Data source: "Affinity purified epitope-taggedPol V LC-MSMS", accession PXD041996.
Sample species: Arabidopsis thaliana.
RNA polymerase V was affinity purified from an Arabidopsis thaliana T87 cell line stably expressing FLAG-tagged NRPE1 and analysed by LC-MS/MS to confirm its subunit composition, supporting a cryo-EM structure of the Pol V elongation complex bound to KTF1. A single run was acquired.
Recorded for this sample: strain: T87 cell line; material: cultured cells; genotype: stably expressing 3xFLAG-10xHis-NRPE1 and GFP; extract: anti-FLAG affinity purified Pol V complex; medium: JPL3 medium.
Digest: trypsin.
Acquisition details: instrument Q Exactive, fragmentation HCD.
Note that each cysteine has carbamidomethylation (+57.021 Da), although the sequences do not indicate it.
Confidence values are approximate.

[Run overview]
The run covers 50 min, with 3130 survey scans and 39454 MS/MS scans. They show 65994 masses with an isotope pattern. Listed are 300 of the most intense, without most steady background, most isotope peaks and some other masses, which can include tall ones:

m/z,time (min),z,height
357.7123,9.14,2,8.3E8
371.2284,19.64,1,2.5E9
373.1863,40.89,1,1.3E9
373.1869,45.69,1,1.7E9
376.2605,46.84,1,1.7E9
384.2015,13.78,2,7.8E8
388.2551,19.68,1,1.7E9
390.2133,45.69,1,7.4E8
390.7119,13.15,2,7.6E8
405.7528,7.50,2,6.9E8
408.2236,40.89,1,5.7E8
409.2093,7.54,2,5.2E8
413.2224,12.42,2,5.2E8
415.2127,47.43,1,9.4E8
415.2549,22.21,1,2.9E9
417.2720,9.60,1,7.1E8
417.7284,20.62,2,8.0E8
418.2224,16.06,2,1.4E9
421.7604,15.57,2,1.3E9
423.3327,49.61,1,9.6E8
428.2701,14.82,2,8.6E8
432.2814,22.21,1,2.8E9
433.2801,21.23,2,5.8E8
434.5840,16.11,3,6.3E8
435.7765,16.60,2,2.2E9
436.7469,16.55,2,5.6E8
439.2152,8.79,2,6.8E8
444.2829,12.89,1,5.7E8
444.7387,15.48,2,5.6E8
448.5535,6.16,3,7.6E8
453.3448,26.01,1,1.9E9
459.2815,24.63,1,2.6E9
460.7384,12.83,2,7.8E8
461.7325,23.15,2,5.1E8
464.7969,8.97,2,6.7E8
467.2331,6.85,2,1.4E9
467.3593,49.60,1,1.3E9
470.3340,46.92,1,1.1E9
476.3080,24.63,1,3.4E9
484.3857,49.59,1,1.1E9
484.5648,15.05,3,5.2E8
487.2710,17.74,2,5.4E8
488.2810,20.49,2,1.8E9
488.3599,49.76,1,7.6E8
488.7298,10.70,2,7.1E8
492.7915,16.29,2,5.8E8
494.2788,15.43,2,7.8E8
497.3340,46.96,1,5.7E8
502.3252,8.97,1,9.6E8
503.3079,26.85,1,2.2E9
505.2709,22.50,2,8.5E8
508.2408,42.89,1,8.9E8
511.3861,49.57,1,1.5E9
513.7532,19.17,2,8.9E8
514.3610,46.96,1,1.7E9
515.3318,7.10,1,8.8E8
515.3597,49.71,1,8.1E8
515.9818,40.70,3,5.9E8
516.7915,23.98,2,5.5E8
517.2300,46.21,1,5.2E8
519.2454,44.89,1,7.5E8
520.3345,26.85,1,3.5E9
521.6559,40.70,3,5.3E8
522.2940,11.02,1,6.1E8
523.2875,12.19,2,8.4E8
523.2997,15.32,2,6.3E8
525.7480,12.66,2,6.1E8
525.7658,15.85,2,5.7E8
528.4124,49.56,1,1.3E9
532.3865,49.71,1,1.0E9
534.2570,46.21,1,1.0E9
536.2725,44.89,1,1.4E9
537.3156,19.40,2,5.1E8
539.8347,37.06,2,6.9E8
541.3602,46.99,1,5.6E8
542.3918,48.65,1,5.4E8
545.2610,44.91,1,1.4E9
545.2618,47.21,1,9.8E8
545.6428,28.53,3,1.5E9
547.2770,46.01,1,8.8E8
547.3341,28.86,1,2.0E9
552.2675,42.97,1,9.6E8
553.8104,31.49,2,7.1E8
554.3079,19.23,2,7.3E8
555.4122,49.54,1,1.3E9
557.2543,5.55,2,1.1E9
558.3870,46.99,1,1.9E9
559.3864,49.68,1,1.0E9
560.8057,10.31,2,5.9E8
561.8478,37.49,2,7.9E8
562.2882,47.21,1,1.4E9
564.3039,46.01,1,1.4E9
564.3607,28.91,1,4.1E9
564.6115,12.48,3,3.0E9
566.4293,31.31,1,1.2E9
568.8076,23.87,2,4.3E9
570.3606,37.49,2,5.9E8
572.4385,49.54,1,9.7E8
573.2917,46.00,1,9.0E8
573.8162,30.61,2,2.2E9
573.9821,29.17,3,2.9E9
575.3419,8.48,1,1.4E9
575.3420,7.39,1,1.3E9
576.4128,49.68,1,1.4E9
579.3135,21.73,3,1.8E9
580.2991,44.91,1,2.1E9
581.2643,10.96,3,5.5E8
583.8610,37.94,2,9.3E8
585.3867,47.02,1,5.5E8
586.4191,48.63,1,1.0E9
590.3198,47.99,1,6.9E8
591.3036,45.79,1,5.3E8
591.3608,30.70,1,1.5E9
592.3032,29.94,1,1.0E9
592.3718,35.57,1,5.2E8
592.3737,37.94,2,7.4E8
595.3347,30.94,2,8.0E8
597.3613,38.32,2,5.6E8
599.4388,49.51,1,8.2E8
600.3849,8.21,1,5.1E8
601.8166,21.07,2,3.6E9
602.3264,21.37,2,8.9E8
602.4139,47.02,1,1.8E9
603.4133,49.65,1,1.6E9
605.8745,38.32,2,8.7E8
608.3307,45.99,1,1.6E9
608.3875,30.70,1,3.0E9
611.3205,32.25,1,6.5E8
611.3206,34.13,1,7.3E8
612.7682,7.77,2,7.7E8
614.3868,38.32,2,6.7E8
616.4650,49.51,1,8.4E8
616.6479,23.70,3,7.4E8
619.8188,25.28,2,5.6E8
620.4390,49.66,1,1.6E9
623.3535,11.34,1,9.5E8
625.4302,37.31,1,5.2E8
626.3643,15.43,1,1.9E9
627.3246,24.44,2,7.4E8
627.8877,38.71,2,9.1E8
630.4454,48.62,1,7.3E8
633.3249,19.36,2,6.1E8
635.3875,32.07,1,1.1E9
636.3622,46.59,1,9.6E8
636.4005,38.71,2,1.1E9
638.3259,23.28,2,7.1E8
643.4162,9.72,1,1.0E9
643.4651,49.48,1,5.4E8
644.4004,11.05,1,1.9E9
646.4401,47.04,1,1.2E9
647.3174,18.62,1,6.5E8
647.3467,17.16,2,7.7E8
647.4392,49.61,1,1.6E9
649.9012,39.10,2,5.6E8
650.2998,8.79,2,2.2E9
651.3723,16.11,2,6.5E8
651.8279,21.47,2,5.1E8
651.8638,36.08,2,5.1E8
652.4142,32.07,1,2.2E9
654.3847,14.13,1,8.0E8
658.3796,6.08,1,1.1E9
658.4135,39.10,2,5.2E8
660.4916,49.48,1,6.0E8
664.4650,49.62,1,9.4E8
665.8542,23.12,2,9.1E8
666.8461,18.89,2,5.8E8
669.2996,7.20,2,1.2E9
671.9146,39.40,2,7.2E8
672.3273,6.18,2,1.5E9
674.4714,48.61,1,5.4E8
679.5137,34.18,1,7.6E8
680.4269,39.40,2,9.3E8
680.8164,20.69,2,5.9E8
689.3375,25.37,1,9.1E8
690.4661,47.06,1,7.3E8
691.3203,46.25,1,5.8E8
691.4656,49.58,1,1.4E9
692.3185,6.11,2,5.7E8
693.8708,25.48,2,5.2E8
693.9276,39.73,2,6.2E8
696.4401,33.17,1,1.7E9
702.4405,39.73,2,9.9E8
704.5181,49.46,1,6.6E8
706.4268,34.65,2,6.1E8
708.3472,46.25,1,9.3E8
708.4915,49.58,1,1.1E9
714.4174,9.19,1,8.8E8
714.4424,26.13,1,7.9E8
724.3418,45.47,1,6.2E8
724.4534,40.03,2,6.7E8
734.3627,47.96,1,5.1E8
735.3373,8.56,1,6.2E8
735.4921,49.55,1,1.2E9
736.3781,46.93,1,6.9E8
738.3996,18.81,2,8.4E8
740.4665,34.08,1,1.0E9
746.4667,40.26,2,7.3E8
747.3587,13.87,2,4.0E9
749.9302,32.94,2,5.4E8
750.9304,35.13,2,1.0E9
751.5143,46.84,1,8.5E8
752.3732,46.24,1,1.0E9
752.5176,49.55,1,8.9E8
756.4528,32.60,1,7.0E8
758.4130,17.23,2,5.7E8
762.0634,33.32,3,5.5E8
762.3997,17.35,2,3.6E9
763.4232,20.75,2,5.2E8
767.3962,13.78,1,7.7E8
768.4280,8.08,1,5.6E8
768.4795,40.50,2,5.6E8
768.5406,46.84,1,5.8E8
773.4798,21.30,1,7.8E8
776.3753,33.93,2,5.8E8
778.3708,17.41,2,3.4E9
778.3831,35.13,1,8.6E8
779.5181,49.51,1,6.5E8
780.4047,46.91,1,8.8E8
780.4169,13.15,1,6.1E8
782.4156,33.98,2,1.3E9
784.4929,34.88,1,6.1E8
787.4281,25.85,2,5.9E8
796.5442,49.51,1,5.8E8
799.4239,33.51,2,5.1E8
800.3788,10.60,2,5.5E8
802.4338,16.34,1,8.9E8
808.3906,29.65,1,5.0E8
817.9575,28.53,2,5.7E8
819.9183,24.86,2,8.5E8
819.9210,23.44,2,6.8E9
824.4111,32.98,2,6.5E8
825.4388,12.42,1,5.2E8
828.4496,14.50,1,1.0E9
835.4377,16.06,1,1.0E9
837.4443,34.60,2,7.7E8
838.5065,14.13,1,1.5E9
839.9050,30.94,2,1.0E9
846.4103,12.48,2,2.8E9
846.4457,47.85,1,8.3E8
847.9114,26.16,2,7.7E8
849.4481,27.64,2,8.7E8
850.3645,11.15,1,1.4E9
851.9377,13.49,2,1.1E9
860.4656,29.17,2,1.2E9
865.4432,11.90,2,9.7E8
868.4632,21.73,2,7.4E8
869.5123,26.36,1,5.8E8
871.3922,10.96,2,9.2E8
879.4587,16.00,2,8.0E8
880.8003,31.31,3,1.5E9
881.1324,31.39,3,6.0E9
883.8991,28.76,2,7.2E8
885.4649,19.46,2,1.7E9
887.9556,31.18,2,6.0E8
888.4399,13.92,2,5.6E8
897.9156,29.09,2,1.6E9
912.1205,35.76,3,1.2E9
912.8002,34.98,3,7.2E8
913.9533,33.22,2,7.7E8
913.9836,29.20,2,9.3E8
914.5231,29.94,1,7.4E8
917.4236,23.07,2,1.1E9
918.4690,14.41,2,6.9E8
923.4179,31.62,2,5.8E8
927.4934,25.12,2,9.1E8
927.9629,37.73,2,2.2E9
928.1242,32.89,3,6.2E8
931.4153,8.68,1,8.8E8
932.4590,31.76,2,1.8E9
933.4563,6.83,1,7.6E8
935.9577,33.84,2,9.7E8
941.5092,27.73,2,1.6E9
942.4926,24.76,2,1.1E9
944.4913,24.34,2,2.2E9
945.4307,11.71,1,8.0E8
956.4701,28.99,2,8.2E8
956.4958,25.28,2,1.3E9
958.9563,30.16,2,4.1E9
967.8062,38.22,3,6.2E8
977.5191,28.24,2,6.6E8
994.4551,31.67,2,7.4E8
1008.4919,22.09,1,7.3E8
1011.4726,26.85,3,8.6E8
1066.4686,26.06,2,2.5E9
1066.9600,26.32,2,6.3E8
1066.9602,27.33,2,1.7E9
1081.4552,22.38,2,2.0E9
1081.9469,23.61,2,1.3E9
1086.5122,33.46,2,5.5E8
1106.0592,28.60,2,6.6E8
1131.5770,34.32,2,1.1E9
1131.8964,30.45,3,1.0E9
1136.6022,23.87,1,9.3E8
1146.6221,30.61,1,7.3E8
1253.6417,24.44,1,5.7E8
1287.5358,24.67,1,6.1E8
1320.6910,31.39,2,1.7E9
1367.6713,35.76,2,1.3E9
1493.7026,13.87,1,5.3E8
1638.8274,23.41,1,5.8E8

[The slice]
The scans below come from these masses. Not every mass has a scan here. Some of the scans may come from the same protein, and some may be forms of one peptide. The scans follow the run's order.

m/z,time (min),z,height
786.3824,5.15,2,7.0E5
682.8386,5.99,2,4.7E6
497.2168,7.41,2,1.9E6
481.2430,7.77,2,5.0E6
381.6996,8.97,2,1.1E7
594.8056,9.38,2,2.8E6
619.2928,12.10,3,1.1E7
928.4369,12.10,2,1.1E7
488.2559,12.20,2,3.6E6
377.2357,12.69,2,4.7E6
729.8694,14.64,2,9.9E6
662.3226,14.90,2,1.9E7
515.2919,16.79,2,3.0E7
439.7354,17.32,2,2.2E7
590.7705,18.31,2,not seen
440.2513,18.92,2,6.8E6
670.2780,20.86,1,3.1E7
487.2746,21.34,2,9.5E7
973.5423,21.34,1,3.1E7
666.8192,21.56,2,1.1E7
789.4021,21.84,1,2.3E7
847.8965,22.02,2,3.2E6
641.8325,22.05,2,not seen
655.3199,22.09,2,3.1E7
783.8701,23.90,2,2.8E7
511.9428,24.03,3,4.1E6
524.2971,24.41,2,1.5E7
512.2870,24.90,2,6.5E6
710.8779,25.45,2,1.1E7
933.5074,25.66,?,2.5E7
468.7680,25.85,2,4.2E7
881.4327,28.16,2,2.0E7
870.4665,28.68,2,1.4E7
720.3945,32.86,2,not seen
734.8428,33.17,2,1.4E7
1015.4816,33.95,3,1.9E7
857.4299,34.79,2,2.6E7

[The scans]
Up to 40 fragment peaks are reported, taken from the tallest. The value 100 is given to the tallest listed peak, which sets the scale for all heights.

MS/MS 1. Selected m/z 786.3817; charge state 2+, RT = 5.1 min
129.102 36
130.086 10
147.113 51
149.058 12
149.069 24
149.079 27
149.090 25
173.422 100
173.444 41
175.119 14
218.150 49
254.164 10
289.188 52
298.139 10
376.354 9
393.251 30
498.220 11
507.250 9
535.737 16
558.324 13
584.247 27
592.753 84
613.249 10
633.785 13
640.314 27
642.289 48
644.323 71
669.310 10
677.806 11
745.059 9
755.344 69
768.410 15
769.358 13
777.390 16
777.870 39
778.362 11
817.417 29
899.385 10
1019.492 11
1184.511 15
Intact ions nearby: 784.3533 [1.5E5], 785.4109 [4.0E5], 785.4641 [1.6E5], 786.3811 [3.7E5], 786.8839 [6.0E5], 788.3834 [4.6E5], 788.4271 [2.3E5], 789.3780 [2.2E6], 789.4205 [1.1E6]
Annotation:
147.11: y1 +K
218.15: y2 +A
289.19: y3 +A
817.42: y9
254.16: b2 +RP
640.31: b6
755.34: b7 +N[Deamidated]
899.39: b9 +GS
535.74: b11^2+ +GN
1184.51: b12 +N
592.75: b12^2+
642.29: b13^2+ +V
677.81: b14^2+ +A
129.10: y1-H2O
130.09: y1-NH3
584.25: b12-NH3^2+
633.79: b13-NH3^2+
777.39: p-H2O^2+
777.87: p-NH3^2+
First choice: RPANSNN[Deamidated]GSGNNVAAK
Confidence: 98%
Competing matches: n/a
Source protein: hypothetical protein (AT9943_LOCUS8433, A0A7G2EF98)

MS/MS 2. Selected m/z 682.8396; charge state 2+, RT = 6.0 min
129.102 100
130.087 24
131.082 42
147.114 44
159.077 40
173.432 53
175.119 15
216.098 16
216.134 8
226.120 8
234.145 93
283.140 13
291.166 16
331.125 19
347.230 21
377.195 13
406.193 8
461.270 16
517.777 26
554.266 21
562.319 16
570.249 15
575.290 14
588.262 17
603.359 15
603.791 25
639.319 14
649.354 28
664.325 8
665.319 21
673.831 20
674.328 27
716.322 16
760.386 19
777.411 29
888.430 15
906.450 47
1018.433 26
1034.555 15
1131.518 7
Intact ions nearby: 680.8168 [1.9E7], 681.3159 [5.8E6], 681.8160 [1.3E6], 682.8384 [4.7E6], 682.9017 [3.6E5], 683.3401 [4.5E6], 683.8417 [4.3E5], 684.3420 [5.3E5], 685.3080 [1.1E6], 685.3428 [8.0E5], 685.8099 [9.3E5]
Annotation:
147.11: y1 +K
234.15: y2 +S
347.23: y3 +L
461.27: y4 +N
562.32: y5 +T
649.35: y6 +S
777.41: y7 +Q
906.45: y8 +E
1034.56: y9 +K
517.78: y9^2+
575.29: y10^2+ +D
639.32: y12^2+ +AG
159.08: b2 +SA
216.10: b3 +G
331.13: b4 +D
588.26: b6 +KE
716.32: b7 +Q
1018.43: b10 +STN
1131.52: b11 +L
129.10: y1-H2O
130.09: y1-NH3
216.13: y2-H2O
760.39: y7-NH3
888.43: y8-H2O
570.25: b6-H2O
131.08: a2
673.83: p-H2O^2+
674.33: p-NH3^2+
First choice: SAGDKEQSTNLSK
Confidence: 99%
Competing matches: n/a
Source protein: Pumilio homolog 24 (APUM24, Q9LRZ3)

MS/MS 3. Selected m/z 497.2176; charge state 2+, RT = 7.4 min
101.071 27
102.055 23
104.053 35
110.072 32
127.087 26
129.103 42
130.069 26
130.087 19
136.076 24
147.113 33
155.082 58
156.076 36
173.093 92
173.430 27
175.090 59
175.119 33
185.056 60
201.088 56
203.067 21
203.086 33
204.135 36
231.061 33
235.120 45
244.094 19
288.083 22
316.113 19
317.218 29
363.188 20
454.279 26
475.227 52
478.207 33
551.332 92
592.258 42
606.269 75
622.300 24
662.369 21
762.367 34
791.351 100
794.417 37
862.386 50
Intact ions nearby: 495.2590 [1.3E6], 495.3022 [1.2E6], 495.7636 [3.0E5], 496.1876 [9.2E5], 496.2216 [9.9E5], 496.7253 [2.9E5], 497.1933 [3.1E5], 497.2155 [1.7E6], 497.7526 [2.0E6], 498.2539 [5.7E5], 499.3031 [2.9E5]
Annotation:
147.11: y1 +K
363.19: y3 +SE
592.26: y5 +ND
762.37: y7 +GL
231.06: b2 +DD
288.08: b3 +G
129.10: y1-H2O
130.09: y1-NH3
203.07: a2
102.06: imm(E)
First choice: DDGLNDSEK at M+1
Confidence: 99%
Competing matches: n/a
Source protein: Polynucleotide 3'-phosphatase ZDP (ZDP, Q84JE8)

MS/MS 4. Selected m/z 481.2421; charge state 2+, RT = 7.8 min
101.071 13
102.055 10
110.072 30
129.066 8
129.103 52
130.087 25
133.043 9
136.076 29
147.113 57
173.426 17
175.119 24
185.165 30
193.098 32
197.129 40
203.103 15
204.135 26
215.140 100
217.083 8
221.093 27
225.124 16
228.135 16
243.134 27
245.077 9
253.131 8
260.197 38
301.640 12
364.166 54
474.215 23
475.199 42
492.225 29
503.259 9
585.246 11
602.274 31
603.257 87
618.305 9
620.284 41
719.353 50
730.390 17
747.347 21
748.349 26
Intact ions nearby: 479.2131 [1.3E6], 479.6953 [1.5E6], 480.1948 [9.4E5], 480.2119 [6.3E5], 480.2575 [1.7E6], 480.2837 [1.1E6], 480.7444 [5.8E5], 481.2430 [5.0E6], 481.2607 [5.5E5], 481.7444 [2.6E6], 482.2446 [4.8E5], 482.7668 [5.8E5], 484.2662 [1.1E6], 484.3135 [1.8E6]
Annotation:
147.11: y1 +K
204.14: y2 +G
364.17: y3 +C
492.23: y4 +Q
620.28: y5 +Q
719.35: y6 +V
243.13: b2 +EL
129.10: y1-H2O
130.09: y1-NH3
474.22: y4-H2O
475.20: y4-NH3
603.26: y5-NH3
225.12: b2-H2O
102.06: a1
215.14: a2
228.14: int VQ
101.07: imm(Q)
133.04: imm(C(cam))
First choice: ELVQQCGK
Confidence: 98%
Competing matches: n/a
Source protein: Polynucleotide 3'-phosphatase ZDP (ZDP, Q84JE8)

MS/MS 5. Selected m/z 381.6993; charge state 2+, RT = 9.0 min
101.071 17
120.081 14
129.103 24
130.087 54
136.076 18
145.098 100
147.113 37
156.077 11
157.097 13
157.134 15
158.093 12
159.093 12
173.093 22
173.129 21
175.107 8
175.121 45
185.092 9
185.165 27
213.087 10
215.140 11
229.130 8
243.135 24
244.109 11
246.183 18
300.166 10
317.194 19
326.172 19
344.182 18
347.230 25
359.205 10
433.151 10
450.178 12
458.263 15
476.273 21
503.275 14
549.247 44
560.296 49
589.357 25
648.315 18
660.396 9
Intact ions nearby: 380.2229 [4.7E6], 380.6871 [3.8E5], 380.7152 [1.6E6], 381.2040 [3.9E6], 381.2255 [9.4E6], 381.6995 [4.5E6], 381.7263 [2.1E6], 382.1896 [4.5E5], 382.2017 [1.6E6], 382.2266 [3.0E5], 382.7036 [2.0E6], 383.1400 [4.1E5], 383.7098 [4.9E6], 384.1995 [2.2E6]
Annotation:
175.12: y1 +R
317.19: y3 +AA
503.28: y4 +W
560.30: y5 +G
158.09: y1-NH3
229.13: y2-NH3
300.17: y3-NH3
185.09: b2-H2O
175.11: a2
159.09: imm(W)
First choice: TTGWAAR
Confidence: 99%
Competing matches: n/a
Source protein: Cinnamyl alcohol dehydrogenase 5 (CAD5, O49482)
Probable co-eluting peptide: TAIETVK/2 at m/z 381.23, with y1 147.11, b2 173.09, y2 246.18, y3 347.23, y4 476.27, y5 589.36, y6 660.40

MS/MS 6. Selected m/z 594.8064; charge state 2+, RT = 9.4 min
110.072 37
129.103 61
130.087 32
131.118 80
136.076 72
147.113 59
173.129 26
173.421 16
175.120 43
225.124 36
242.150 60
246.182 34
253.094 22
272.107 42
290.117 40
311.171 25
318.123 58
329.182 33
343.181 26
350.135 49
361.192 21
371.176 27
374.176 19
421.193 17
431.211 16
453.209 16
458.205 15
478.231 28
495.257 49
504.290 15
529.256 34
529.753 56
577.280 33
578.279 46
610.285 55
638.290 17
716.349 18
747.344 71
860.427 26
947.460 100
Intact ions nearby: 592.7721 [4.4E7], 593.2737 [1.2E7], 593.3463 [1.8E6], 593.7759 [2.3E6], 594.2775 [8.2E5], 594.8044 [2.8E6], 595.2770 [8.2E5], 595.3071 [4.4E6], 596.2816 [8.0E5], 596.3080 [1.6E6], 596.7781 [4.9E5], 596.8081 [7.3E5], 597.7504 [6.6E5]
Annotation:
147.11: y1 +K
495.26: y4 +QGY
610.29: y5 +D
747.34: y6 +H
374.18: y6^2+
860.43: y7 +L
947.46: y8 +S
242.15: b2 +LQ
329.18: b3 +S
129.10: y1-H2O
130.09: y1-NH3
478.23: y4-NH3
529.26: y9-H2O^2+
529.75: y9-NH3^2+
225.12: b2-NH3
311.17: b3-H2O
431.21: b8-H2O^2+
253.09: int HD
453.21: int SLHD
110.07: imm(H)
136.08: imm(Y)
First choice: LQSLHDQGYK
Confidence: 99%
Competing matches: n/a
Source protein: Polynucleotide 3'-phosphatase ZDP (ZDP, Q84JE8)

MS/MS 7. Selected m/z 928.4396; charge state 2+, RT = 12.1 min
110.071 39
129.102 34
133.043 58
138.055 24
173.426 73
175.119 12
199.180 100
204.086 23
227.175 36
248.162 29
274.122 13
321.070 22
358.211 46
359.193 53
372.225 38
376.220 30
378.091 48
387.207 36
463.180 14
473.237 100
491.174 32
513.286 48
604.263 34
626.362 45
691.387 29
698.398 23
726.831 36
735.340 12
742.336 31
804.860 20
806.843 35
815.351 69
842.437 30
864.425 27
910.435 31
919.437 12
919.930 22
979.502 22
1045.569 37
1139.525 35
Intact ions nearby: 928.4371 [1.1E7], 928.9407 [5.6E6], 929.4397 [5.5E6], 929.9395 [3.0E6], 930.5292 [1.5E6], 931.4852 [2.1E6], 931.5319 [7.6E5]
Annotation:
248.16: y2 +TK
376.22: y3 +Q
513.29: y4 +H
626.36: y5 +L
842.44: y7 +TD
979.50: y8 +H
1139.53: y9 +C
735.34: y12^2+ +CGI
815.35: y13^2+ +C
227.18: b2 +II
387.21: b3 +C
604.26: b5 +CG
804.86: b13^2+
129.10: y1-H2O
358.21: y3-H2O
359.19: y3-NH3
726.83: y12-NH3^2+
806.84: y13-NH3^2+
199.18: a2
919.44: p-H2O^2+
919.93: p-NH3^2+
274.12: int IC
321.07: int CC
378.09: int CCG
491.17: int ICCG
110.07: imm(H)
133.04: imm(C(cam))
First choice: IICCGICHTDLHQTK
Confidence: 99%
Competing matches: n/a
Source protein: Cinnamyl alcohol dehydrogenase 5 (CAD5, O49482)

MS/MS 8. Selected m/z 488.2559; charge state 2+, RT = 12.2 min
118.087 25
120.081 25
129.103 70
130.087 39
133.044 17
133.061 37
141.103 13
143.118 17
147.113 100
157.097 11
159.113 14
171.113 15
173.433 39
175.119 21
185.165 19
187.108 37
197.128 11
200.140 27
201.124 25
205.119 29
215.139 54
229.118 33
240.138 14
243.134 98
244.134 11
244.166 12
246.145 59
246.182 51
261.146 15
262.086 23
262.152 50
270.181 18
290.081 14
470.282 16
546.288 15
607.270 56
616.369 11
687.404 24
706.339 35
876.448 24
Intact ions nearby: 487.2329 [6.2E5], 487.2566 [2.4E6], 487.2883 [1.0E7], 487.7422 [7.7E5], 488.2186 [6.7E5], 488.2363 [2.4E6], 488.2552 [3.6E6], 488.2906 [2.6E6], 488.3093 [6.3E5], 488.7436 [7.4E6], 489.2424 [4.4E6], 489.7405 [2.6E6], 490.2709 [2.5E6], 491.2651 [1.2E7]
Annotation:
175.12: y1 +R
262.15: y2 +S
607.27: y5 +TED
706.34: y6 +V
876.45: y8 +GL
157.10: b2 +VG
270.18: b3 +L
129.10: a2
First choice: VGLVTEDSR
Confidence: 90%
Competing matches: n/a
Source protein: Polynucleotide 3'-phosphatase ZDP (ZDP, Q84JE8)

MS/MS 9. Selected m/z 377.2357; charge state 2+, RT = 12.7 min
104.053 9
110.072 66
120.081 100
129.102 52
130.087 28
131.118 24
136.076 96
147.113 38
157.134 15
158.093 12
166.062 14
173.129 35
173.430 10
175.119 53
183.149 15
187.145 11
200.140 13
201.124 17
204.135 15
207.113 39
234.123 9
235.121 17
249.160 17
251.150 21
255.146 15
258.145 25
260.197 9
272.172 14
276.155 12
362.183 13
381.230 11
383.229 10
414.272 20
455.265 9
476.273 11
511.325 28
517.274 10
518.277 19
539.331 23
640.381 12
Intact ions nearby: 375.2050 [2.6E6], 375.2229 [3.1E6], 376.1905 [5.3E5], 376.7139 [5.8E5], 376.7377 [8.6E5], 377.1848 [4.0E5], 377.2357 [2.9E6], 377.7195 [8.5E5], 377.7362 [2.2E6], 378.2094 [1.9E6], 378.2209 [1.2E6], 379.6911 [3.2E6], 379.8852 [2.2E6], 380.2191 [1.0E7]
Annotation:
175.12: y1 +R
272.17: y2 +P
539.33: y5 +GPI
640.38: y6 +T
158.09: y1-NH3
255.15: y2-NH3
187.15: a2
First choice: LTGPIPR
Confidence: 35%
Competing matches: LTGPLPR (35%); another sequence or form (30%)
These differ only by I and L, which have the same mass.
Source protein: LRR receptor-like serine/threonine-protein kinase FLS2 (FLS2, Q9FL28) (or a close relative), if the peptide is right

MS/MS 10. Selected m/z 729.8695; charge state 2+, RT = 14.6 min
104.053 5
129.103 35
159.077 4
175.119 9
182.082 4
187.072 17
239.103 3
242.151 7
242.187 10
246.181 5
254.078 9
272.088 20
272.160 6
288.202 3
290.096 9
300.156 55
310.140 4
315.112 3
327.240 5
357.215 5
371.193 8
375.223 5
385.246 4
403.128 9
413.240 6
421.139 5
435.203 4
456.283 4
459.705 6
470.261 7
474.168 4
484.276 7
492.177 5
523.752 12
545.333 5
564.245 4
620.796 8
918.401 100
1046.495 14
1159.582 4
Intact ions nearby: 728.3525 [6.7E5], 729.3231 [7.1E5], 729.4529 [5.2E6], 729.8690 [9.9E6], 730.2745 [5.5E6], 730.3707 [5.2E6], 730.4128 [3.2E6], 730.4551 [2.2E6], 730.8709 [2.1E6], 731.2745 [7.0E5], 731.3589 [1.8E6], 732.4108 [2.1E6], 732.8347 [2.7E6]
Annotation:
175.12: y1 +R
435.20: y3 +ME
564.25: y4 +E
918.40: y7 +PQE
459.71: y7^2+
1046.50: y8 +K
523.75: y8^2+
1159.58: y9 +L
187.07: b2 +GE
300.16: b3 +L
413.24: b4 +L
159.08: a2
272.16: a3
385.25: a4
242.19: int LK
104.05: imm(M)
First choice: GELLKPQEEMER
Confidence: 99%
Competing matches: n/a
Source protein: hypothetical protein (AT9943_LOCUS8433, A0A7G2EF98)

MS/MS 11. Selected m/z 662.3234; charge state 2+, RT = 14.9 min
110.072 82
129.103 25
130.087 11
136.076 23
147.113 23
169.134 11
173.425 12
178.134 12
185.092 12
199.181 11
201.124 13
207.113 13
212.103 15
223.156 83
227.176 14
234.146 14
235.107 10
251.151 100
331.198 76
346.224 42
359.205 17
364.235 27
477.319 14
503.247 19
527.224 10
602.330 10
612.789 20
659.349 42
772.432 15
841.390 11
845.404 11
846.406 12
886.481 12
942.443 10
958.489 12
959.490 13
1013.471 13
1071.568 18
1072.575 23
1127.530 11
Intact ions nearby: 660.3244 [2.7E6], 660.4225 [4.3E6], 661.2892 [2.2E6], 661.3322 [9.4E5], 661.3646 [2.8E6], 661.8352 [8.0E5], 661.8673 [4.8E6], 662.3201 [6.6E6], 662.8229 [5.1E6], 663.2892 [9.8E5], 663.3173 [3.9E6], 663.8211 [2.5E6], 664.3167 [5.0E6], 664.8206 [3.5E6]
Annotation:
147.11: y1 +K
527.22: y4 +CGY
841.39: y7 +NSL
942.44: y8 +T
1013.47: y9 +A
1127.53: y10 +N
612.79: y11^2+ +P
129.10: y1-H2O
130.09: y1-NH3
169.13: a2
136.08: imm(Y)
First choice: VPNATNSLCGYK
Confidence: 99%
Competing matches: n/a
Source protein: hypothetical protein (AT9943_LOCUS8433, A0A7G2EF98)

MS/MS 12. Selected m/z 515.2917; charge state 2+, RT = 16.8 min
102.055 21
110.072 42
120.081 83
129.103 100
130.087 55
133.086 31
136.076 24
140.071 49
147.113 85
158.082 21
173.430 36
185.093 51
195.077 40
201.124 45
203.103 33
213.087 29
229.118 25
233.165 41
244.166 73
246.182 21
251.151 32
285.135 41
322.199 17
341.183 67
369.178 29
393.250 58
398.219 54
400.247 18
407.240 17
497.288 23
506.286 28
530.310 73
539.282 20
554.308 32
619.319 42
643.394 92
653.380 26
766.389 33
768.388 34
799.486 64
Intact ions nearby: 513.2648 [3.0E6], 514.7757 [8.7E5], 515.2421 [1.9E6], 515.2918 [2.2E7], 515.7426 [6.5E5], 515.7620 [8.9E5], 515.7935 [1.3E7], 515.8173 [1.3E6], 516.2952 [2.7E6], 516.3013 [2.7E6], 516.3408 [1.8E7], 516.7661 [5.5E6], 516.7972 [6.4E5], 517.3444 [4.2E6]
Annotation:
147.11: y1 +K
246.18: y2 +V
393.25: y3 +F
530.31: y4 +H
643.39: y5 +L
322.20: y5^2+
799.49: y7 +GV
400.25: y7^2+
129.10: y1-H2O
130.09: y1-NH3
213.09: b2-H2O
369.18: b4-H2O
619.32: b6-H2O
766.39: b7-H2O
102.06: a1
203.10: a2
506.29: p-H2O^2+
251.15: int LH
285.14: int HF
398.22: int LHF
407.24: int GVLH
497.29: int VLHF
110.07: imm(H)
120.08: imm(F)
First choice: ETGVLHFVK
Confidence: 99%
Competing matches: n/a
Source protein: Diaminopimelate epimerase, chloroplastic (DAPF, Q9LFG2)

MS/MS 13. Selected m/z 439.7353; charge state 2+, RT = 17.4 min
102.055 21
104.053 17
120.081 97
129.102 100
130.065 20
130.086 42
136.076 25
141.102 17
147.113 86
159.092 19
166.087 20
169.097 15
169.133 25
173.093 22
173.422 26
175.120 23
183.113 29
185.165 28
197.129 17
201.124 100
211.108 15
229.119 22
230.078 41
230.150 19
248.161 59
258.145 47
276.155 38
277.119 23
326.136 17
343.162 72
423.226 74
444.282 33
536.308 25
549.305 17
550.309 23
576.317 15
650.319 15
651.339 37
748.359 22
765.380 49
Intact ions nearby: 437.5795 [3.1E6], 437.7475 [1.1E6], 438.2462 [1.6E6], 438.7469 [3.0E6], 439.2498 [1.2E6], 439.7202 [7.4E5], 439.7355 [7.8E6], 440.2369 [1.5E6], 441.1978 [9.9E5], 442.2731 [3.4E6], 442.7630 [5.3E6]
Annotation:
147.11: y1 +K
423.23: y3 +EF
536.31: y4 +L
651.34: y5 +D
765.38: y6 +N
343.16: b3 +LND
129.10: y1-H2O
130.09: y1-NH3
748.36: y6-NH3
211.11: b2-NH3
326.14: b3-NH3
102.06: imm(E)
120.08: imm(F)
First choice: LNDLEFK
Confidence: 75%
Competing matches: LNDLFEK (25%)
Two adjacent residues could be the other way round.
Source protein: Uncharacterized protein F9E11.1 (F9E11.1, Q9C6A5), if the peptide is right

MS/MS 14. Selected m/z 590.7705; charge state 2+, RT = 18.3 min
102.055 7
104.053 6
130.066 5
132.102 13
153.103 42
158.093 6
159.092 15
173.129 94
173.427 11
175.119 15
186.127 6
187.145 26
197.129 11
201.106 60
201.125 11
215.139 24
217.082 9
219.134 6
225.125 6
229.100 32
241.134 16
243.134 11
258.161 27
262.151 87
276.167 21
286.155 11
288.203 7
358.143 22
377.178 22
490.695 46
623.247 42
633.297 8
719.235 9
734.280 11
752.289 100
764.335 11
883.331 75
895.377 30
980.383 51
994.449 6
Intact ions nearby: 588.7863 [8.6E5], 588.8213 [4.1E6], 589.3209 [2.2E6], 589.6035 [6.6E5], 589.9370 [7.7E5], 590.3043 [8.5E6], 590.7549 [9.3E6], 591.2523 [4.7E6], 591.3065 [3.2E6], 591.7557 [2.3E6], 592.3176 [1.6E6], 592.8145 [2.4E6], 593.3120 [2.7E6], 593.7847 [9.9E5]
Annotation:
175.12: y1 +R
276.17: y2 +T
633.30: y5 +NQD
764.34: y6 +M
895.38: y7 +M
994.45: y8 +V
286.16: b2 +WV
158.09: y1-NH3
258.16: a2
104.05: imm(M)
159.09: imm(W)
First choice: WVMMNQDTR
Confidence: 90%
Competing matches: n/a
Source protein: Oleoyl-acyl carrier protein thioesterase 1, chloroplastic (FATA, Q42561) (or a close relative)

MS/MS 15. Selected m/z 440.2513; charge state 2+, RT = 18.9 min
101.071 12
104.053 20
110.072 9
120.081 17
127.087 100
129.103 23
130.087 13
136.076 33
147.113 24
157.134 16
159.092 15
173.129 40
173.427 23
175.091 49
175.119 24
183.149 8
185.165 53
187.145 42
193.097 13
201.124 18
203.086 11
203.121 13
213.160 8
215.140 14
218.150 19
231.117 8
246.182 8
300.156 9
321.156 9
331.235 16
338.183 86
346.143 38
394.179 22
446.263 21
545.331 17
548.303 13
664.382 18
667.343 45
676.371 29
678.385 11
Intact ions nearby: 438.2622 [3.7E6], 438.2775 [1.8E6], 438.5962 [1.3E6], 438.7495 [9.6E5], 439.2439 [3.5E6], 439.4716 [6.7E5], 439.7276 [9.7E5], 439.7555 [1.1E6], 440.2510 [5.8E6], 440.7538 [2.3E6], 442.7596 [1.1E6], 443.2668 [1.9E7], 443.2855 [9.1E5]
Annotation:
175.12: y1 +R
338.18: y2 +Y
667.34: y5 +TLD
213.16: b2 +VI
321.16: y2-NH3
185.17: a2
136.08: imm(Y)
First choice: VITLDYR
Confidence: 85%
Competing matches: another sequence or form (15%)
Source protein: Oleoyl-acyl carrier protein thioesterase 1, chloroplastic (FATA, Q42561) (or a close relative)

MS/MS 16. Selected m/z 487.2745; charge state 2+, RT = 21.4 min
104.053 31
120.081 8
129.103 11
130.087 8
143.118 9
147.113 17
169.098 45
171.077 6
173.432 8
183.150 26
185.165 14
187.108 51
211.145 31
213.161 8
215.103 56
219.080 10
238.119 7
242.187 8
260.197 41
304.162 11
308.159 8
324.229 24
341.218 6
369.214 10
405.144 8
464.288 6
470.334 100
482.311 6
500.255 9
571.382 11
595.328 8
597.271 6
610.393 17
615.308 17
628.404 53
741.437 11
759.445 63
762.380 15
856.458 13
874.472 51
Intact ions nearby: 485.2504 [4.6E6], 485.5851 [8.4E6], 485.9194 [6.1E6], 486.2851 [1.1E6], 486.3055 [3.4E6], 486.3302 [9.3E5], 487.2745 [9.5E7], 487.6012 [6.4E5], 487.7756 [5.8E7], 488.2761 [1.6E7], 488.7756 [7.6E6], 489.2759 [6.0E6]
Annotation:
147.11: y1 +K
260.20: y2 +L
470.33: y4 +PI
571.38: y5 +T
628.40: y6 +G
759.45: y7 +M
874.47: y8 +D
215.10: b2 +VD
129.10: y1-H2O
130.09: y1-NH3
242.19: y2-H2O
610.39: y6-H2O
741.44: y7-H2O
856.46: y8-H2O
187.11: a2
183.15: int PI-CO
211.15: int PI
324.23: int PIL
369.21: int GTPI
405.14: int DMGT
104.05: imm(M)
First choice: VDMGTPILK
Confidence: 99%
Competing matches: n/a
Source protein: Diaminopimelate epimerase, chloroplastic (DAPF, Q9LFG2)

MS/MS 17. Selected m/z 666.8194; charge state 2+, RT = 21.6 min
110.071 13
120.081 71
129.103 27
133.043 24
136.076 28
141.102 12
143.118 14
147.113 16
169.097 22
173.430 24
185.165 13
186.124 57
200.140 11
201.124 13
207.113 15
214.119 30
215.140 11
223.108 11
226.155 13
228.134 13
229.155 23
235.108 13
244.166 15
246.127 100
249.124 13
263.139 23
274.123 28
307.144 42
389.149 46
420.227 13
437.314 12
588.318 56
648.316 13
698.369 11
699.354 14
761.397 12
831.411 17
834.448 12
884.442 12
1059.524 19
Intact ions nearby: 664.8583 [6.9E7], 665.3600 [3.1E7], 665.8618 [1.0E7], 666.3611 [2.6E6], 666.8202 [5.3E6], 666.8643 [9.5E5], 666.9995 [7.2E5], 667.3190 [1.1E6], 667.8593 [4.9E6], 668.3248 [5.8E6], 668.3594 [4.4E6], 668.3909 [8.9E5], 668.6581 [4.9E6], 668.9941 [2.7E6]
Annotation:
147.11: y1 +K
307.14: y2 +C
420.23: y3 +I
588.32: y5 +PA
831.41: y7 +NE
1059.52: y9 +DL
274.12: b2 +CL
389.15: b3 +D
129.10: y1-H2O
699.35: y6-H2O
133.04: a1
246.13: a2
141.10: int PA-CO
169.10: int PA
200.14: int LN-CO
228.13: int LN
First choice: CLDLNEPAICK
Confidence: 99%
Competing matches: n/a
Source protein: NADH dehydrogenase [ubiquinone] iron-sulfur protein 6, mitochondrial (At3g03070, Q9M9M6)

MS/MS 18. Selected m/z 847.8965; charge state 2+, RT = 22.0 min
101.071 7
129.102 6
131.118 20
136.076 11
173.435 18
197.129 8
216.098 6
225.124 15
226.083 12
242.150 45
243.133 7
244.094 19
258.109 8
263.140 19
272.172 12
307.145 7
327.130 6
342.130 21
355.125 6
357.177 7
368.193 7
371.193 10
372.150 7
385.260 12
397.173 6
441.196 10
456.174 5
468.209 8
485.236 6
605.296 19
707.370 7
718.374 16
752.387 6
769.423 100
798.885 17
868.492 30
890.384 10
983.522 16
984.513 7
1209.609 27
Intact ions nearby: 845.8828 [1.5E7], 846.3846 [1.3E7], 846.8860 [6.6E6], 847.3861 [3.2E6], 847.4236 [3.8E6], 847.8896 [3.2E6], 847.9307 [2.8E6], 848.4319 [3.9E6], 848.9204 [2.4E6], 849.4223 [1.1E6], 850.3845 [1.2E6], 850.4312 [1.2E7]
Annotation:
605.30: y6
718.37: y7 +I
244.09: b2 +QD
357.18: b3 +L
485.24: b5 +GA
129.10: y1-H2O
226.08: b2-H2O
397.17: b4-NH3
468.21: b5-NH3
101.07: a1
216.10: a2
136.08: imm(Y)
First choice: QDLGADDYVIGSDQAK
Confidence: 90%
Competing matches: n/a
Source protein: Cinnamyl alcohol dehydrogenase 5 (CAD5, O49482)

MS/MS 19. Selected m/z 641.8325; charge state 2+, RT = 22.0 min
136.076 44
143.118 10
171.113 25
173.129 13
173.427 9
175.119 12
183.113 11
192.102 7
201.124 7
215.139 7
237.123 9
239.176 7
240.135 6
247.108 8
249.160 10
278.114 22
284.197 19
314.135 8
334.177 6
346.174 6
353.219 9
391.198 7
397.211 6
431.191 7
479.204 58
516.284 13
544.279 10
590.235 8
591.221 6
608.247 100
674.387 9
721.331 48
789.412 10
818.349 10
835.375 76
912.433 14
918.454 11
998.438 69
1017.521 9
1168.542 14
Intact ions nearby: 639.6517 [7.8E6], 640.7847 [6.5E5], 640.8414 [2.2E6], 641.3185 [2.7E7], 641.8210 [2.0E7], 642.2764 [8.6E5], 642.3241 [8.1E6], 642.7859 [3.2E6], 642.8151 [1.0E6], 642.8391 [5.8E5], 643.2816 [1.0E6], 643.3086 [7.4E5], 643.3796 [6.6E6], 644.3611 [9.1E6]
Annotation:
397.21: y3 +SYK
912.43: y8
171.11: b2 +LG
240.14: b3-H2O
353.22: b4-H2O
143.12: a2
136.08: imm(Y)
First choice: LGSLTEDGLSYK
Confidence: 90%
Competing matches: n/a
Source protein: Oleoyl-acyl carrier protein thioesterase 1, chloroplastic (FATA, Q42561)

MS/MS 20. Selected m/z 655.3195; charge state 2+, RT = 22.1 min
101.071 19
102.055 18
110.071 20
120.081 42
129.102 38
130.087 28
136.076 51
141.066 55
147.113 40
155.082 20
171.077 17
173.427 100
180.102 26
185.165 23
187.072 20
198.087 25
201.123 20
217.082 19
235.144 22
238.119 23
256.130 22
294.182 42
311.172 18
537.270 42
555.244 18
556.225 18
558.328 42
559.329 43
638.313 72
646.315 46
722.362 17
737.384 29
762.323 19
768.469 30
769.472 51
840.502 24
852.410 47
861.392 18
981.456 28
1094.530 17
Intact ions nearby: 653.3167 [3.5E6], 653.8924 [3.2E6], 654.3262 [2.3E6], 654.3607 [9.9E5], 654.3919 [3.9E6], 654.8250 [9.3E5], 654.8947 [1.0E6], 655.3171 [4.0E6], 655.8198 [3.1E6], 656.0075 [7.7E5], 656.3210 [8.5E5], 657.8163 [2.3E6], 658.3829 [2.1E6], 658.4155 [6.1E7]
Annotation:
147.11: y1 +K
294.18: y2 +F
537.27: y5 +GGE
638.31: y6 +T
737.38: y7 +V
852.41: y8 +D
981.46: y9 +E
1094.53: y10 +L
129.10: y1-H2O
130.09: y1-NH3
198.09: b2-H2O
311.17: b3-H2O
555.24: b5-H2O
556.23: b5-NH3
101.07: a1
646.32: p-H2O^2+
187.07: int GE
201.12: int SL
102.06: imm(E)
120.08: imm(F)
First choice: QSLEDVTGGEFK
Confidence: 99%
Competing matches: n/a
Source protein: hypothetical protein (AT9943_LOCUS8433, A0A7G2EF98)

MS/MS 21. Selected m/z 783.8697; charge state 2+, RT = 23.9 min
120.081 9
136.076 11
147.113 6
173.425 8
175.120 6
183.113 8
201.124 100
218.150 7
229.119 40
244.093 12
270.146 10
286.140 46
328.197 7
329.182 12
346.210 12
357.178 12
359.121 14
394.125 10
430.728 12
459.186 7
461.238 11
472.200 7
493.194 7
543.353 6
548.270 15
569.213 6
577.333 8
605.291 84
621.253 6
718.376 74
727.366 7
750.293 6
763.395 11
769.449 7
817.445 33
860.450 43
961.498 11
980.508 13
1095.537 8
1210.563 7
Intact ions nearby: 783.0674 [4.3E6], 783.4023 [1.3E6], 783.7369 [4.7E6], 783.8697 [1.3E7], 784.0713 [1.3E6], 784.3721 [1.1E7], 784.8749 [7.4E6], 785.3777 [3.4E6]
Compared with scan 18, the neutral mass is about 128.05 Da lighter. Recurring here: scan 18's y6 and y7. Moved by the same mass: scan 18's b3 to 229.12 (b2 here), b5 to 357.18 (b4 here).
Annotation:
147.11: y1 +K
218.15: y2 +A
346.21: y3 +Q
461.24: y4 +D
548.27: y5 +S
605.29: y6 +G
718.38: y7 +I
817.45: y8 +V
980.51: y9 +Y
1095.54: y10 +D
1210.56: y11 +D
229.12: b2 +DL
286.14: b3 +G
357.18: b4 +A
472.20: b5 +D
750.29: b7 +DY
328.20: y3-H2O
329.18: y3-NH3
201.12: a2
244.09: int DQ
359.12: int GADD
394.13: int DDY
493.19: int DDYV
136.08: imm(Y)
First choice: DLGADDYVIGSDQAK
Confidence: 99%
Competing matches: n/a
Source protein: Cinnamyl alcohol dehydrogenase 5 (CAD5, O49482)

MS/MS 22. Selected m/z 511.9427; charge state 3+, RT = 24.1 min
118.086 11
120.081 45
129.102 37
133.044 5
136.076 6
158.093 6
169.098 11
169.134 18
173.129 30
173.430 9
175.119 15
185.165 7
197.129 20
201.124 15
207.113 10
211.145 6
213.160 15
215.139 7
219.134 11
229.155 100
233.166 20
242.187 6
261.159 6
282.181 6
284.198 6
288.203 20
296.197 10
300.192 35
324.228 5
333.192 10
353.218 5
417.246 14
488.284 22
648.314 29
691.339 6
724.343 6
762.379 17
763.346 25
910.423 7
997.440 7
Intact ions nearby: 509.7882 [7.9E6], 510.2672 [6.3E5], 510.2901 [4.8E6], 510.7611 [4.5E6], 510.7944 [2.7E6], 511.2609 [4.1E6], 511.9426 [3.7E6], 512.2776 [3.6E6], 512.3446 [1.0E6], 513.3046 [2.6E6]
Annotation:
175.12: y1 +R
288.20: y2 +I
417.25: y3 +E
488.28: y4 +A
648.31: y5 +C
763.35: y6 +D
997.44: y8 +SF
242.19: b2 +LK
158.09: y1-NH3
211.15: b4-NH3^2+
296.20: int PVV
120.08: imm(F)
133.04: imm(C(cam))
First choice: LKPVVSFDCAEIR
Confidence: 99%
Competing matches: n/a
Source protein: Putative WD-repeat membrane protein (T1J1.5, Q9ZPH3)

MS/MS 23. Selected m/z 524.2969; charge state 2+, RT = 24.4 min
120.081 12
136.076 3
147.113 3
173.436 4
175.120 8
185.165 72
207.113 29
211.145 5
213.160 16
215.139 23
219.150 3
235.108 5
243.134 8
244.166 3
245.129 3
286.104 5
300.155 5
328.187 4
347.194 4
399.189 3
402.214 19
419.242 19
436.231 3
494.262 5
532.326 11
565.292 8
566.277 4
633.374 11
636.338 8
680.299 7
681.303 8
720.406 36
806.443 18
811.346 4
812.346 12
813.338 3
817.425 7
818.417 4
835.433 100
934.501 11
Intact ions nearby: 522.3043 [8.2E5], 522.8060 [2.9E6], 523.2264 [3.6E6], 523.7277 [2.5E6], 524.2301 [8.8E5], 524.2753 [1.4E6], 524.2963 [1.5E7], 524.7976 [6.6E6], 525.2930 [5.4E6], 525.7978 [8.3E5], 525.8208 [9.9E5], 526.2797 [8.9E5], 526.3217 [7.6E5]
Annotation:
175.12: y1 +R
419.24: y3 +PF
532.33: y4 +L
633.37: y5 +T
720.41: y6 +S
835.43: y7 +D
934.50: y8 +V
213.16: b2 +LV
328.19: b3 +D
402.21: y3-NH3
817.43: y7-H2O
185.17: a2
211.15: int LP
215.14: int TL
245.13: int PF
120.08: imm(F)
First choice: LVDSTLPFR
Confidence: 99%
Competing matches: n/a
Source protein: Embryonic abundant protein-like (EFD, Q9M389)

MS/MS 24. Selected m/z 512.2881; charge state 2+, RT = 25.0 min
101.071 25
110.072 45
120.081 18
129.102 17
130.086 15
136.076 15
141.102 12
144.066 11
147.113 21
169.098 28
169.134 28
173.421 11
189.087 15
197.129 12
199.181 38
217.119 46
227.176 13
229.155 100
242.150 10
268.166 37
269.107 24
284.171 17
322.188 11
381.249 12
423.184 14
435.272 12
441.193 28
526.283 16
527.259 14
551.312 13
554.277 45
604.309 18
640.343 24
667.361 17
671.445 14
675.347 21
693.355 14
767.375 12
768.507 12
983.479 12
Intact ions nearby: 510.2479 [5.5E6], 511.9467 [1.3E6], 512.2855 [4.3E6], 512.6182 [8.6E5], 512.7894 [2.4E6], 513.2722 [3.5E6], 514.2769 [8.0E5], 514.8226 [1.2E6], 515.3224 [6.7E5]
Annotation:
229.16: y2 +PI
269.11: b2 +HM
441.19: b4 +TA
554.28: b5 +I
667.36: b6 +I
423.18: b4-H2O
526.28: a5
101.07: imm(Q)
110.07: imm(H)
First choice: HMTAIIQPI
Confidence: 98%
Competing matches: n/a
Source protein: Pumilio homolog 24 (APUM24, Q9LRZ3)

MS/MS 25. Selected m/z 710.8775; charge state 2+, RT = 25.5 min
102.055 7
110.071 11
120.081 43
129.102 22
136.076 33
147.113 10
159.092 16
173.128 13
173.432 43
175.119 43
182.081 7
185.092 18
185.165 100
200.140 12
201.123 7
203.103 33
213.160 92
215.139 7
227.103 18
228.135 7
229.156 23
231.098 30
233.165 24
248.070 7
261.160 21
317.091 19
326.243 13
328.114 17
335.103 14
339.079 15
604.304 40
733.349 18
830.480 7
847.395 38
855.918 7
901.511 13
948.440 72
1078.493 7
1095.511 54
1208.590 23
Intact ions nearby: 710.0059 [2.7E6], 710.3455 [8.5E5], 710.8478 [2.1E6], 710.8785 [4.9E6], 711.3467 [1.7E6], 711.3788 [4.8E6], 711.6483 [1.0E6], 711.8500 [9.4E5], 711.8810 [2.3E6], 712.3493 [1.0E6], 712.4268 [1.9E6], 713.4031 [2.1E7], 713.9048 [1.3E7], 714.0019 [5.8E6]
Annotation:
175.12: y1 +R
604.30: y5
733.35: y6 +E
847.40: y7 +N
948.44: y8 +T
1095.51: y9 +F
1208.59: y10 +I
213.16: b2 +LV
326.24: b3 +I
1078.49: y9-NH3
185.17: a2
200.14: int NI-CO
228.14: int NI
233.17: int IF-CO
261.16: int IF
102.06: imm(E)
120.08: imm(F)
First choice: LVIFTNESNIDR
Confidence: 99%
Competing matches: n/a
Source protein: Polynucleotide 3'-phosphatase ZDP (ZDP, Q84JE8)

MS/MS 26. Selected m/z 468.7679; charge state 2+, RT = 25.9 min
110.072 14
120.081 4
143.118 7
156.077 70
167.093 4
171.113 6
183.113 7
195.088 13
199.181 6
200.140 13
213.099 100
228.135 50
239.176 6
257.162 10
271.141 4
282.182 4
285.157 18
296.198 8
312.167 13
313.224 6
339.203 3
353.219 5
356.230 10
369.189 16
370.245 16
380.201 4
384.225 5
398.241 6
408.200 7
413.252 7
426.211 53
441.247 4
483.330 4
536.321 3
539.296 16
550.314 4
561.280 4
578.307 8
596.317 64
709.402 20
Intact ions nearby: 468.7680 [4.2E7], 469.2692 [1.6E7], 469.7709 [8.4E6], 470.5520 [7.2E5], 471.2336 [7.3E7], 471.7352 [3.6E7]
Annotation:
156.08: y1 +H
213.10: y2 +G
312.17: y3 +V
369.19: y4 +G
426.21: y5 +G
539.30: y6 +L
596.32: y7 +G
709.40: y8 +L
228.14: b3 +GGI
398.24: b5 +LG
195.09: y2-H2O
200.14: a3
370.25: a5
143.12: int GI-CO
171.11: int GI
271.14: int GGVG
285.16: int GLGG
110.07: imm(H)
First choice: GGILGLGGVGH
Confidence: 99%
Competing matches: n/a
Source protein: Cinnamyl alcohol dehydrogenase 5 (CAD5, O49482) (or a close relative)

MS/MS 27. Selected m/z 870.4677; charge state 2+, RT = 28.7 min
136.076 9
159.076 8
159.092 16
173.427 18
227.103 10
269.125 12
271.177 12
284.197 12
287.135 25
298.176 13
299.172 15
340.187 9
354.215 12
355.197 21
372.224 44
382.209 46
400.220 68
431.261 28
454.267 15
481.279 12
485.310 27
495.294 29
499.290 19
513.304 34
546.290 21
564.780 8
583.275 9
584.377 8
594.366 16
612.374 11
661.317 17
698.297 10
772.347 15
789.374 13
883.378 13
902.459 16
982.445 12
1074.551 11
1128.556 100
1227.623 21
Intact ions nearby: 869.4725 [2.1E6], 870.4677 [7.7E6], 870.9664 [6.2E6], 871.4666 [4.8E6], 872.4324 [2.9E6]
Annotation:
431.26: y4
546.29: y5 +D
661.32: y6 +D
789.37: y7 +Q
902.46: y8 +I
1128.56: y10 +PE
564.78: y10^2+
1227.62: y11 +V
159.08: b2 +TG
287.14: b4 +AG
400.22: b5 +L
513.30: b6 +I
612.37: b7 +V
772.35: y7-NH3
269.13: b4-H2O
382.21: b5-H2O
495.29: b6-H2O
594.37: b7-H2O
372.22: a5
485.31: a6
584.38: a7
227.10: int PE
284.20: int GLI
299.17: int GAGL
340.19: int PEI
583.28: int PEIQD
698.30: int PEIQDD
First choice: TGAGLIVPEIQDDGQVK
Confidence: 99%
Competing matches: n/a
Source protein: Diaminopimelate epimerase, chloroplastic (DAPF, Q9LFG2)

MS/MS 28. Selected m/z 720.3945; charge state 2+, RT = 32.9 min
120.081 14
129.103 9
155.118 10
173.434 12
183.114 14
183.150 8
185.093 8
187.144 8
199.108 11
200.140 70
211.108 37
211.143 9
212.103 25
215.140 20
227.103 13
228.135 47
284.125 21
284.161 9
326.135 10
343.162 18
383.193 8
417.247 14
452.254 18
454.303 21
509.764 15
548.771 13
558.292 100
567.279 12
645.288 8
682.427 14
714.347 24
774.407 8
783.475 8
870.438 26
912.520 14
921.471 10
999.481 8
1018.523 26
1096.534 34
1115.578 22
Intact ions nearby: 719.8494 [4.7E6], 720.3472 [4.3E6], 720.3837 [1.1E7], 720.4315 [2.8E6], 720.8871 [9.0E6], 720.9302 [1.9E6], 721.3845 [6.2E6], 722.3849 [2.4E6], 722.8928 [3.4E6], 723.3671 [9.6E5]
Annotation:
454.30: y4
682.43: y6 +EV
185.09: b2 +SP
129.10: y1-H2O
First choice: SPMELISEVPPIK
Confidence: 90%
Competing matches: n/a
Source protein: NADH dehydrogenase [ubiquinone] iron-sulfur protein 6, mitochondrial (At3g03070, Q9M9M6)

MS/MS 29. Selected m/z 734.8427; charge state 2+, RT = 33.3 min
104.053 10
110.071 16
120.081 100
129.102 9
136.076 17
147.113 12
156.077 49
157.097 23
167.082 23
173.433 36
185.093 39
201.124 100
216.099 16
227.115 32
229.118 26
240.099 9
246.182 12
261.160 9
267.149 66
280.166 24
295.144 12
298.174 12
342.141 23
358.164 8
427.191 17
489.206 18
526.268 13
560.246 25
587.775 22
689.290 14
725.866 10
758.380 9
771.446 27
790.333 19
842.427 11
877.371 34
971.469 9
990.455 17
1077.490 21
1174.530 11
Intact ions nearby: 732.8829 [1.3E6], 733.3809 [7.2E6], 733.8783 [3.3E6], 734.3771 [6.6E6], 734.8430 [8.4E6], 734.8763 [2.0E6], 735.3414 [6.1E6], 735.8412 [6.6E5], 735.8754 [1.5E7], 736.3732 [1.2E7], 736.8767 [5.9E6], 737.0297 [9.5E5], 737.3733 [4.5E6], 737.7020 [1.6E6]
Annotation:
156.08: y1 +H
227.12: y2 +A
342.14: y3 +D
489.21: y4 +F
560.25: y5 +A
689.29: y6 +E
790.33: y7 +T
877.37: y8 +S
990.46: y9 +L
1077.49: y10 +S
1174.53: y11 +P
587.78: y11^2+
295.14: b2 +FF
267.15: a2
157.10: int PS-CO
167.08: int PS-H2O
185.09: int PS
201.12: int SL
280.17: int PSL-H2O
298.17: int PSL
110.07: imm(H)
120.08: imm(F)
First choice: FFPSLSTEAFDAH
Confidence: 99%
Competing matches: n/a
Source protein: hypothetical protein (AT9943_LOCUS8433, A0A7G2EF98)

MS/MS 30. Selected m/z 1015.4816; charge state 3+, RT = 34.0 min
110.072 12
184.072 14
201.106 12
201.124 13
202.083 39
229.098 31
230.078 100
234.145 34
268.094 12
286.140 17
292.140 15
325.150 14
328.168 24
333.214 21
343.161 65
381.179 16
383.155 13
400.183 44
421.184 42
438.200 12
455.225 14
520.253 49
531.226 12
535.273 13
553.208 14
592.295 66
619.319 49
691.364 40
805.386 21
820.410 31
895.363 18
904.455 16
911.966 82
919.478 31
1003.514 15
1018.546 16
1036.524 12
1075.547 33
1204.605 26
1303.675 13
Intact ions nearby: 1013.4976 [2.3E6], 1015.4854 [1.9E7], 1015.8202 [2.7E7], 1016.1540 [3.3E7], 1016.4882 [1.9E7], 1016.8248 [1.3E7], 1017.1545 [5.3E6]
Annotation:
234.15: y2 +SK
333.21: y3 +V
535.27: y5 +SD
592.30: y6 +G
691.36: y7 +V
820.41: y8 +E
919.48: y9 +V
1018.55: y10 +V
1204.61: y12 +GE
1303.68: y13 +V
911.97: y18^2+
1075.55: y21^2+ +PMV
230.08: b2 +ND
343.16: b3 +L
400.18: b4 +G
531.23: b5 +M
895.36: b8 +SNY
325.15: b3-H2O
383.16: b4-NH3
202.08: a2
286.14: int DLG
292.14: int PGH
328.17: int PMV
421.18: int PGHE
520.25: int PGHEV
619.32: int PGHEVV
110.07: imm(H)
First choice: NDLGMSNYPMVPGHEVVGEVVEVGSDVSK
Confidence: 99%
Competing matches: n/a
Source protein: Cinnamyl alcohol dehydrogenase 5 (CAD5, O49482)

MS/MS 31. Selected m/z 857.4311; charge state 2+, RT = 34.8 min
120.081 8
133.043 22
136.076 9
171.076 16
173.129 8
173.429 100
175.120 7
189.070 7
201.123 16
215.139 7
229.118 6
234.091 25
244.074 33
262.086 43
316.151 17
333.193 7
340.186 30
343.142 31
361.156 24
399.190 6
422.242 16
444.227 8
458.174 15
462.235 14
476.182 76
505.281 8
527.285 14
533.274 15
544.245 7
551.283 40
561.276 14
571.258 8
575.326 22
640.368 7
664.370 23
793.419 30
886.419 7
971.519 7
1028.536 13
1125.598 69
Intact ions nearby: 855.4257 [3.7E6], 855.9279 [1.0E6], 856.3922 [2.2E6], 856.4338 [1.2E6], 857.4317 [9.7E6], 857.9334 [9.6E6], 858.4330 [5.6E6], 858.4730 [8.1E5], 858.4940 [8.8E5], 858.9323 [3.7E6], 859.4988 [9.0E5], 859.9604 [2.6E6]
Annotation:
333.19: y2 +WK
462.24: y3 +E
575.33: y4 +I
971.52: y8
1028.54: y9 +G
1125.60: y10 +P
262.09: b2 +CT
361.16: b3 +V
476.18: b4 +D
444.23: y3-H2O
244.07: b2-H2O
343.14: b3-H2O
458.17: b4-H2O
571.26: b5-H2O
133.04: a1
234.09: a2
173.13: int TV-CO
201.12: int TV
229.12: int DL
316.15: int TVD
340.19: int PLE
422.24: int PGGPL
551.28: int PGGPLE
First choice: CTVDLPGGPLEIEWK
Confidence: 99%
Competing matches: n/a
Source protein: Diaminopimelate epimerase, chloroplastic (DAPF, Q9LFG2)

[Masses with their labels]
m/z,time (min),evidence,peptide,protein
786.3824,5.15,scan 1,RPANSNN[Deamidated]GSGNNVAAK,hypothetical protein (A0A7G2EF98)
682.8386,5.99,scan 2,SAGDKEQSTNLSK,APUM24
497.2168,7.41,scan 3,DDGLNDSEK at M+1,ZDP
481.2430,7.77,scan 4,ELVQQCGK,ZDP
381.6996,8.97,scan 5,TTGWAAR,CAD5
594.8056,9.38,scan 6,LQSLHDQGYK,ZDP
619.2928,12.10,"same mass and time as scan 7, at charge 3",IICCGICHTDLHQTK,CAD5
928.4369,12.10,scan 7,IICCGICHTDLHQTK,CAD5
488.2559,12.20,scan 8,VGLVTEDSR,ZDP
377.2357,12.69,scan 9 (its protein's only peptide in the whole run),LTGPIPR (only a guess),"FLS2 (or a close relative), if the peptide is right (rests on one peptide)"
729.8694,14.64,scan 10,GELLKPQEEMER,hypothetical protein (A0A7G2EF98)
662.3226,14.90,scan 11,VPNATNSLCGYK,hypothetical protein (A0A7G2EF98)
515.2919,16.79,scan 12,ETGVLHFVK,DAPF
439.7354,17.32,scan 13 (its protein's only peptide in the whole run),LNDLEFK (uncertain),"F9E11.1, if the peptide is right (rests on one peptide)"
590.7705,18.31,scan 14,WVMMNQDTR,FATA (or a close relative)
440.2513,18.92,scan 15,VITLDYR,FATA (or a close relative)
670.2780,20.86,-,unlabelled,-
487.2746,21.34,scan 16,VDMGTPILK,DAPF
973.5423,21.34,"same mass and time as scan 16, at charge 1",VDMGTPILK,DAPF
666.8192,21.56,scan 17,CLDLNEPAICK,At3g03070
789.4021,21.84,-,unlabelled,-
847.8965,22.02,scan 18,QDLGADDYVIGSDQAK,CAD5
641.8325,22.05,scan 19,LGSLTEDGLSYK,FATA
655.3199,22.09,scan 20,QSLEDVTGGEFK,hypothetical protein (A0A7G2EF98)
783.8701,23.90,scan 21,DLGADDYVIGSDQAK,CAD5
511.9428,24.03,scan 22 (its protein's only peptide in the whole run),LKPVVSFDCAEIR,T1J1.5 (rests on one peptide)
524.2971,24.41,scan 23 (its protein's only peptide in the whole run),LVDSTLPFR,EFD (rests on one peptide)
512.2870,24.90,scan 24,HMTAIIQPI,APUM24
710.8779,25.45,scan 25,LVIFTNESNIDR,ZDP
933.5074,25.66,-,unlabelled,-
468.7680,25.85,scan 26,GGILGLGGVGH,CAD5 (or a close relative)
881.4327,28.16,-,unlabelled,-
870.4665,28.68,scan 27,TGAGLIVPEIQDDGQVK,DAPF
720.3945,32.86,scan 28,SPMELISEVPPIK,At3g03070
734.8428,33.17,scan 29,FFPSLSTEAFDAH,hypothetical protein (A0A7G2EF98)
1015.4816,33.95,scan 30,NDLGMSNYPMVPGHEVVGEVVEVGSDVSK,CAD5
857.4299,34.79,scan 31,CTVDLPGGPLEIEWK,DAPF

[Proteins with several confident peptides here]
- Scans 1, 10, 11, 20 and 29: 5 peptides of hypothetical protein (AT9943_LOCUS8433, A0A7G2EF98). These scans cover residues 62-74, 176-187, 195-206, 357-368 and 489-504 of its 1652 residues.
- Scans 2 and 24: 2 peptides of Pumilio homolog 24 (APUM24, Q9LRZ3). These scans cover residues 51-63 and 263-271 of its 641 residues.
- Scans 3, 4, 6, 8 and 25: 5 peptides of Polynucleotide 3'-phosphatase ZDP (ZDP, Q84JE8). These scans cover residues 191-199, 404-411, 513-521 and 555-576 of its 694 residues.
- Scans 5, 7, 18, 21, 26 and 30: 6 peptides of Cinnamyl alcohol dehydrogenase 5 (CAD5, O49482). These scans cover residues 10-16, 41-84, 184-194 and 222-237 of its 357 residues. 1 of the peptides could also come from a close relative.
- Scans 12, 16, 27 and 31: 4 peptides of Diaminopimelate epimerase, chloroplastic (DAPF, Q9LFG2). These scans cover residues 74-82, 177-202 and 326-340 of its 362 residues.
- Scans 14, 15 and 19: 3 peptides of Oleoyl-acyl carrier protein thioesterase 1, chloroplastic (FATA, Q42561). These scans cover residues 74-85, 196-204 and 292-298 of its 362 residues. 2 of the peptides could also come from a close relative.
- Scans 17 and 28: 2 peptides of NADH dehydrogenase [ubiquinone] iron-sulfur protein 6, mitochondrial (At3g03070, Q9M9M6). These scans cover residues 52-64 and 88-98 of its 110 residues.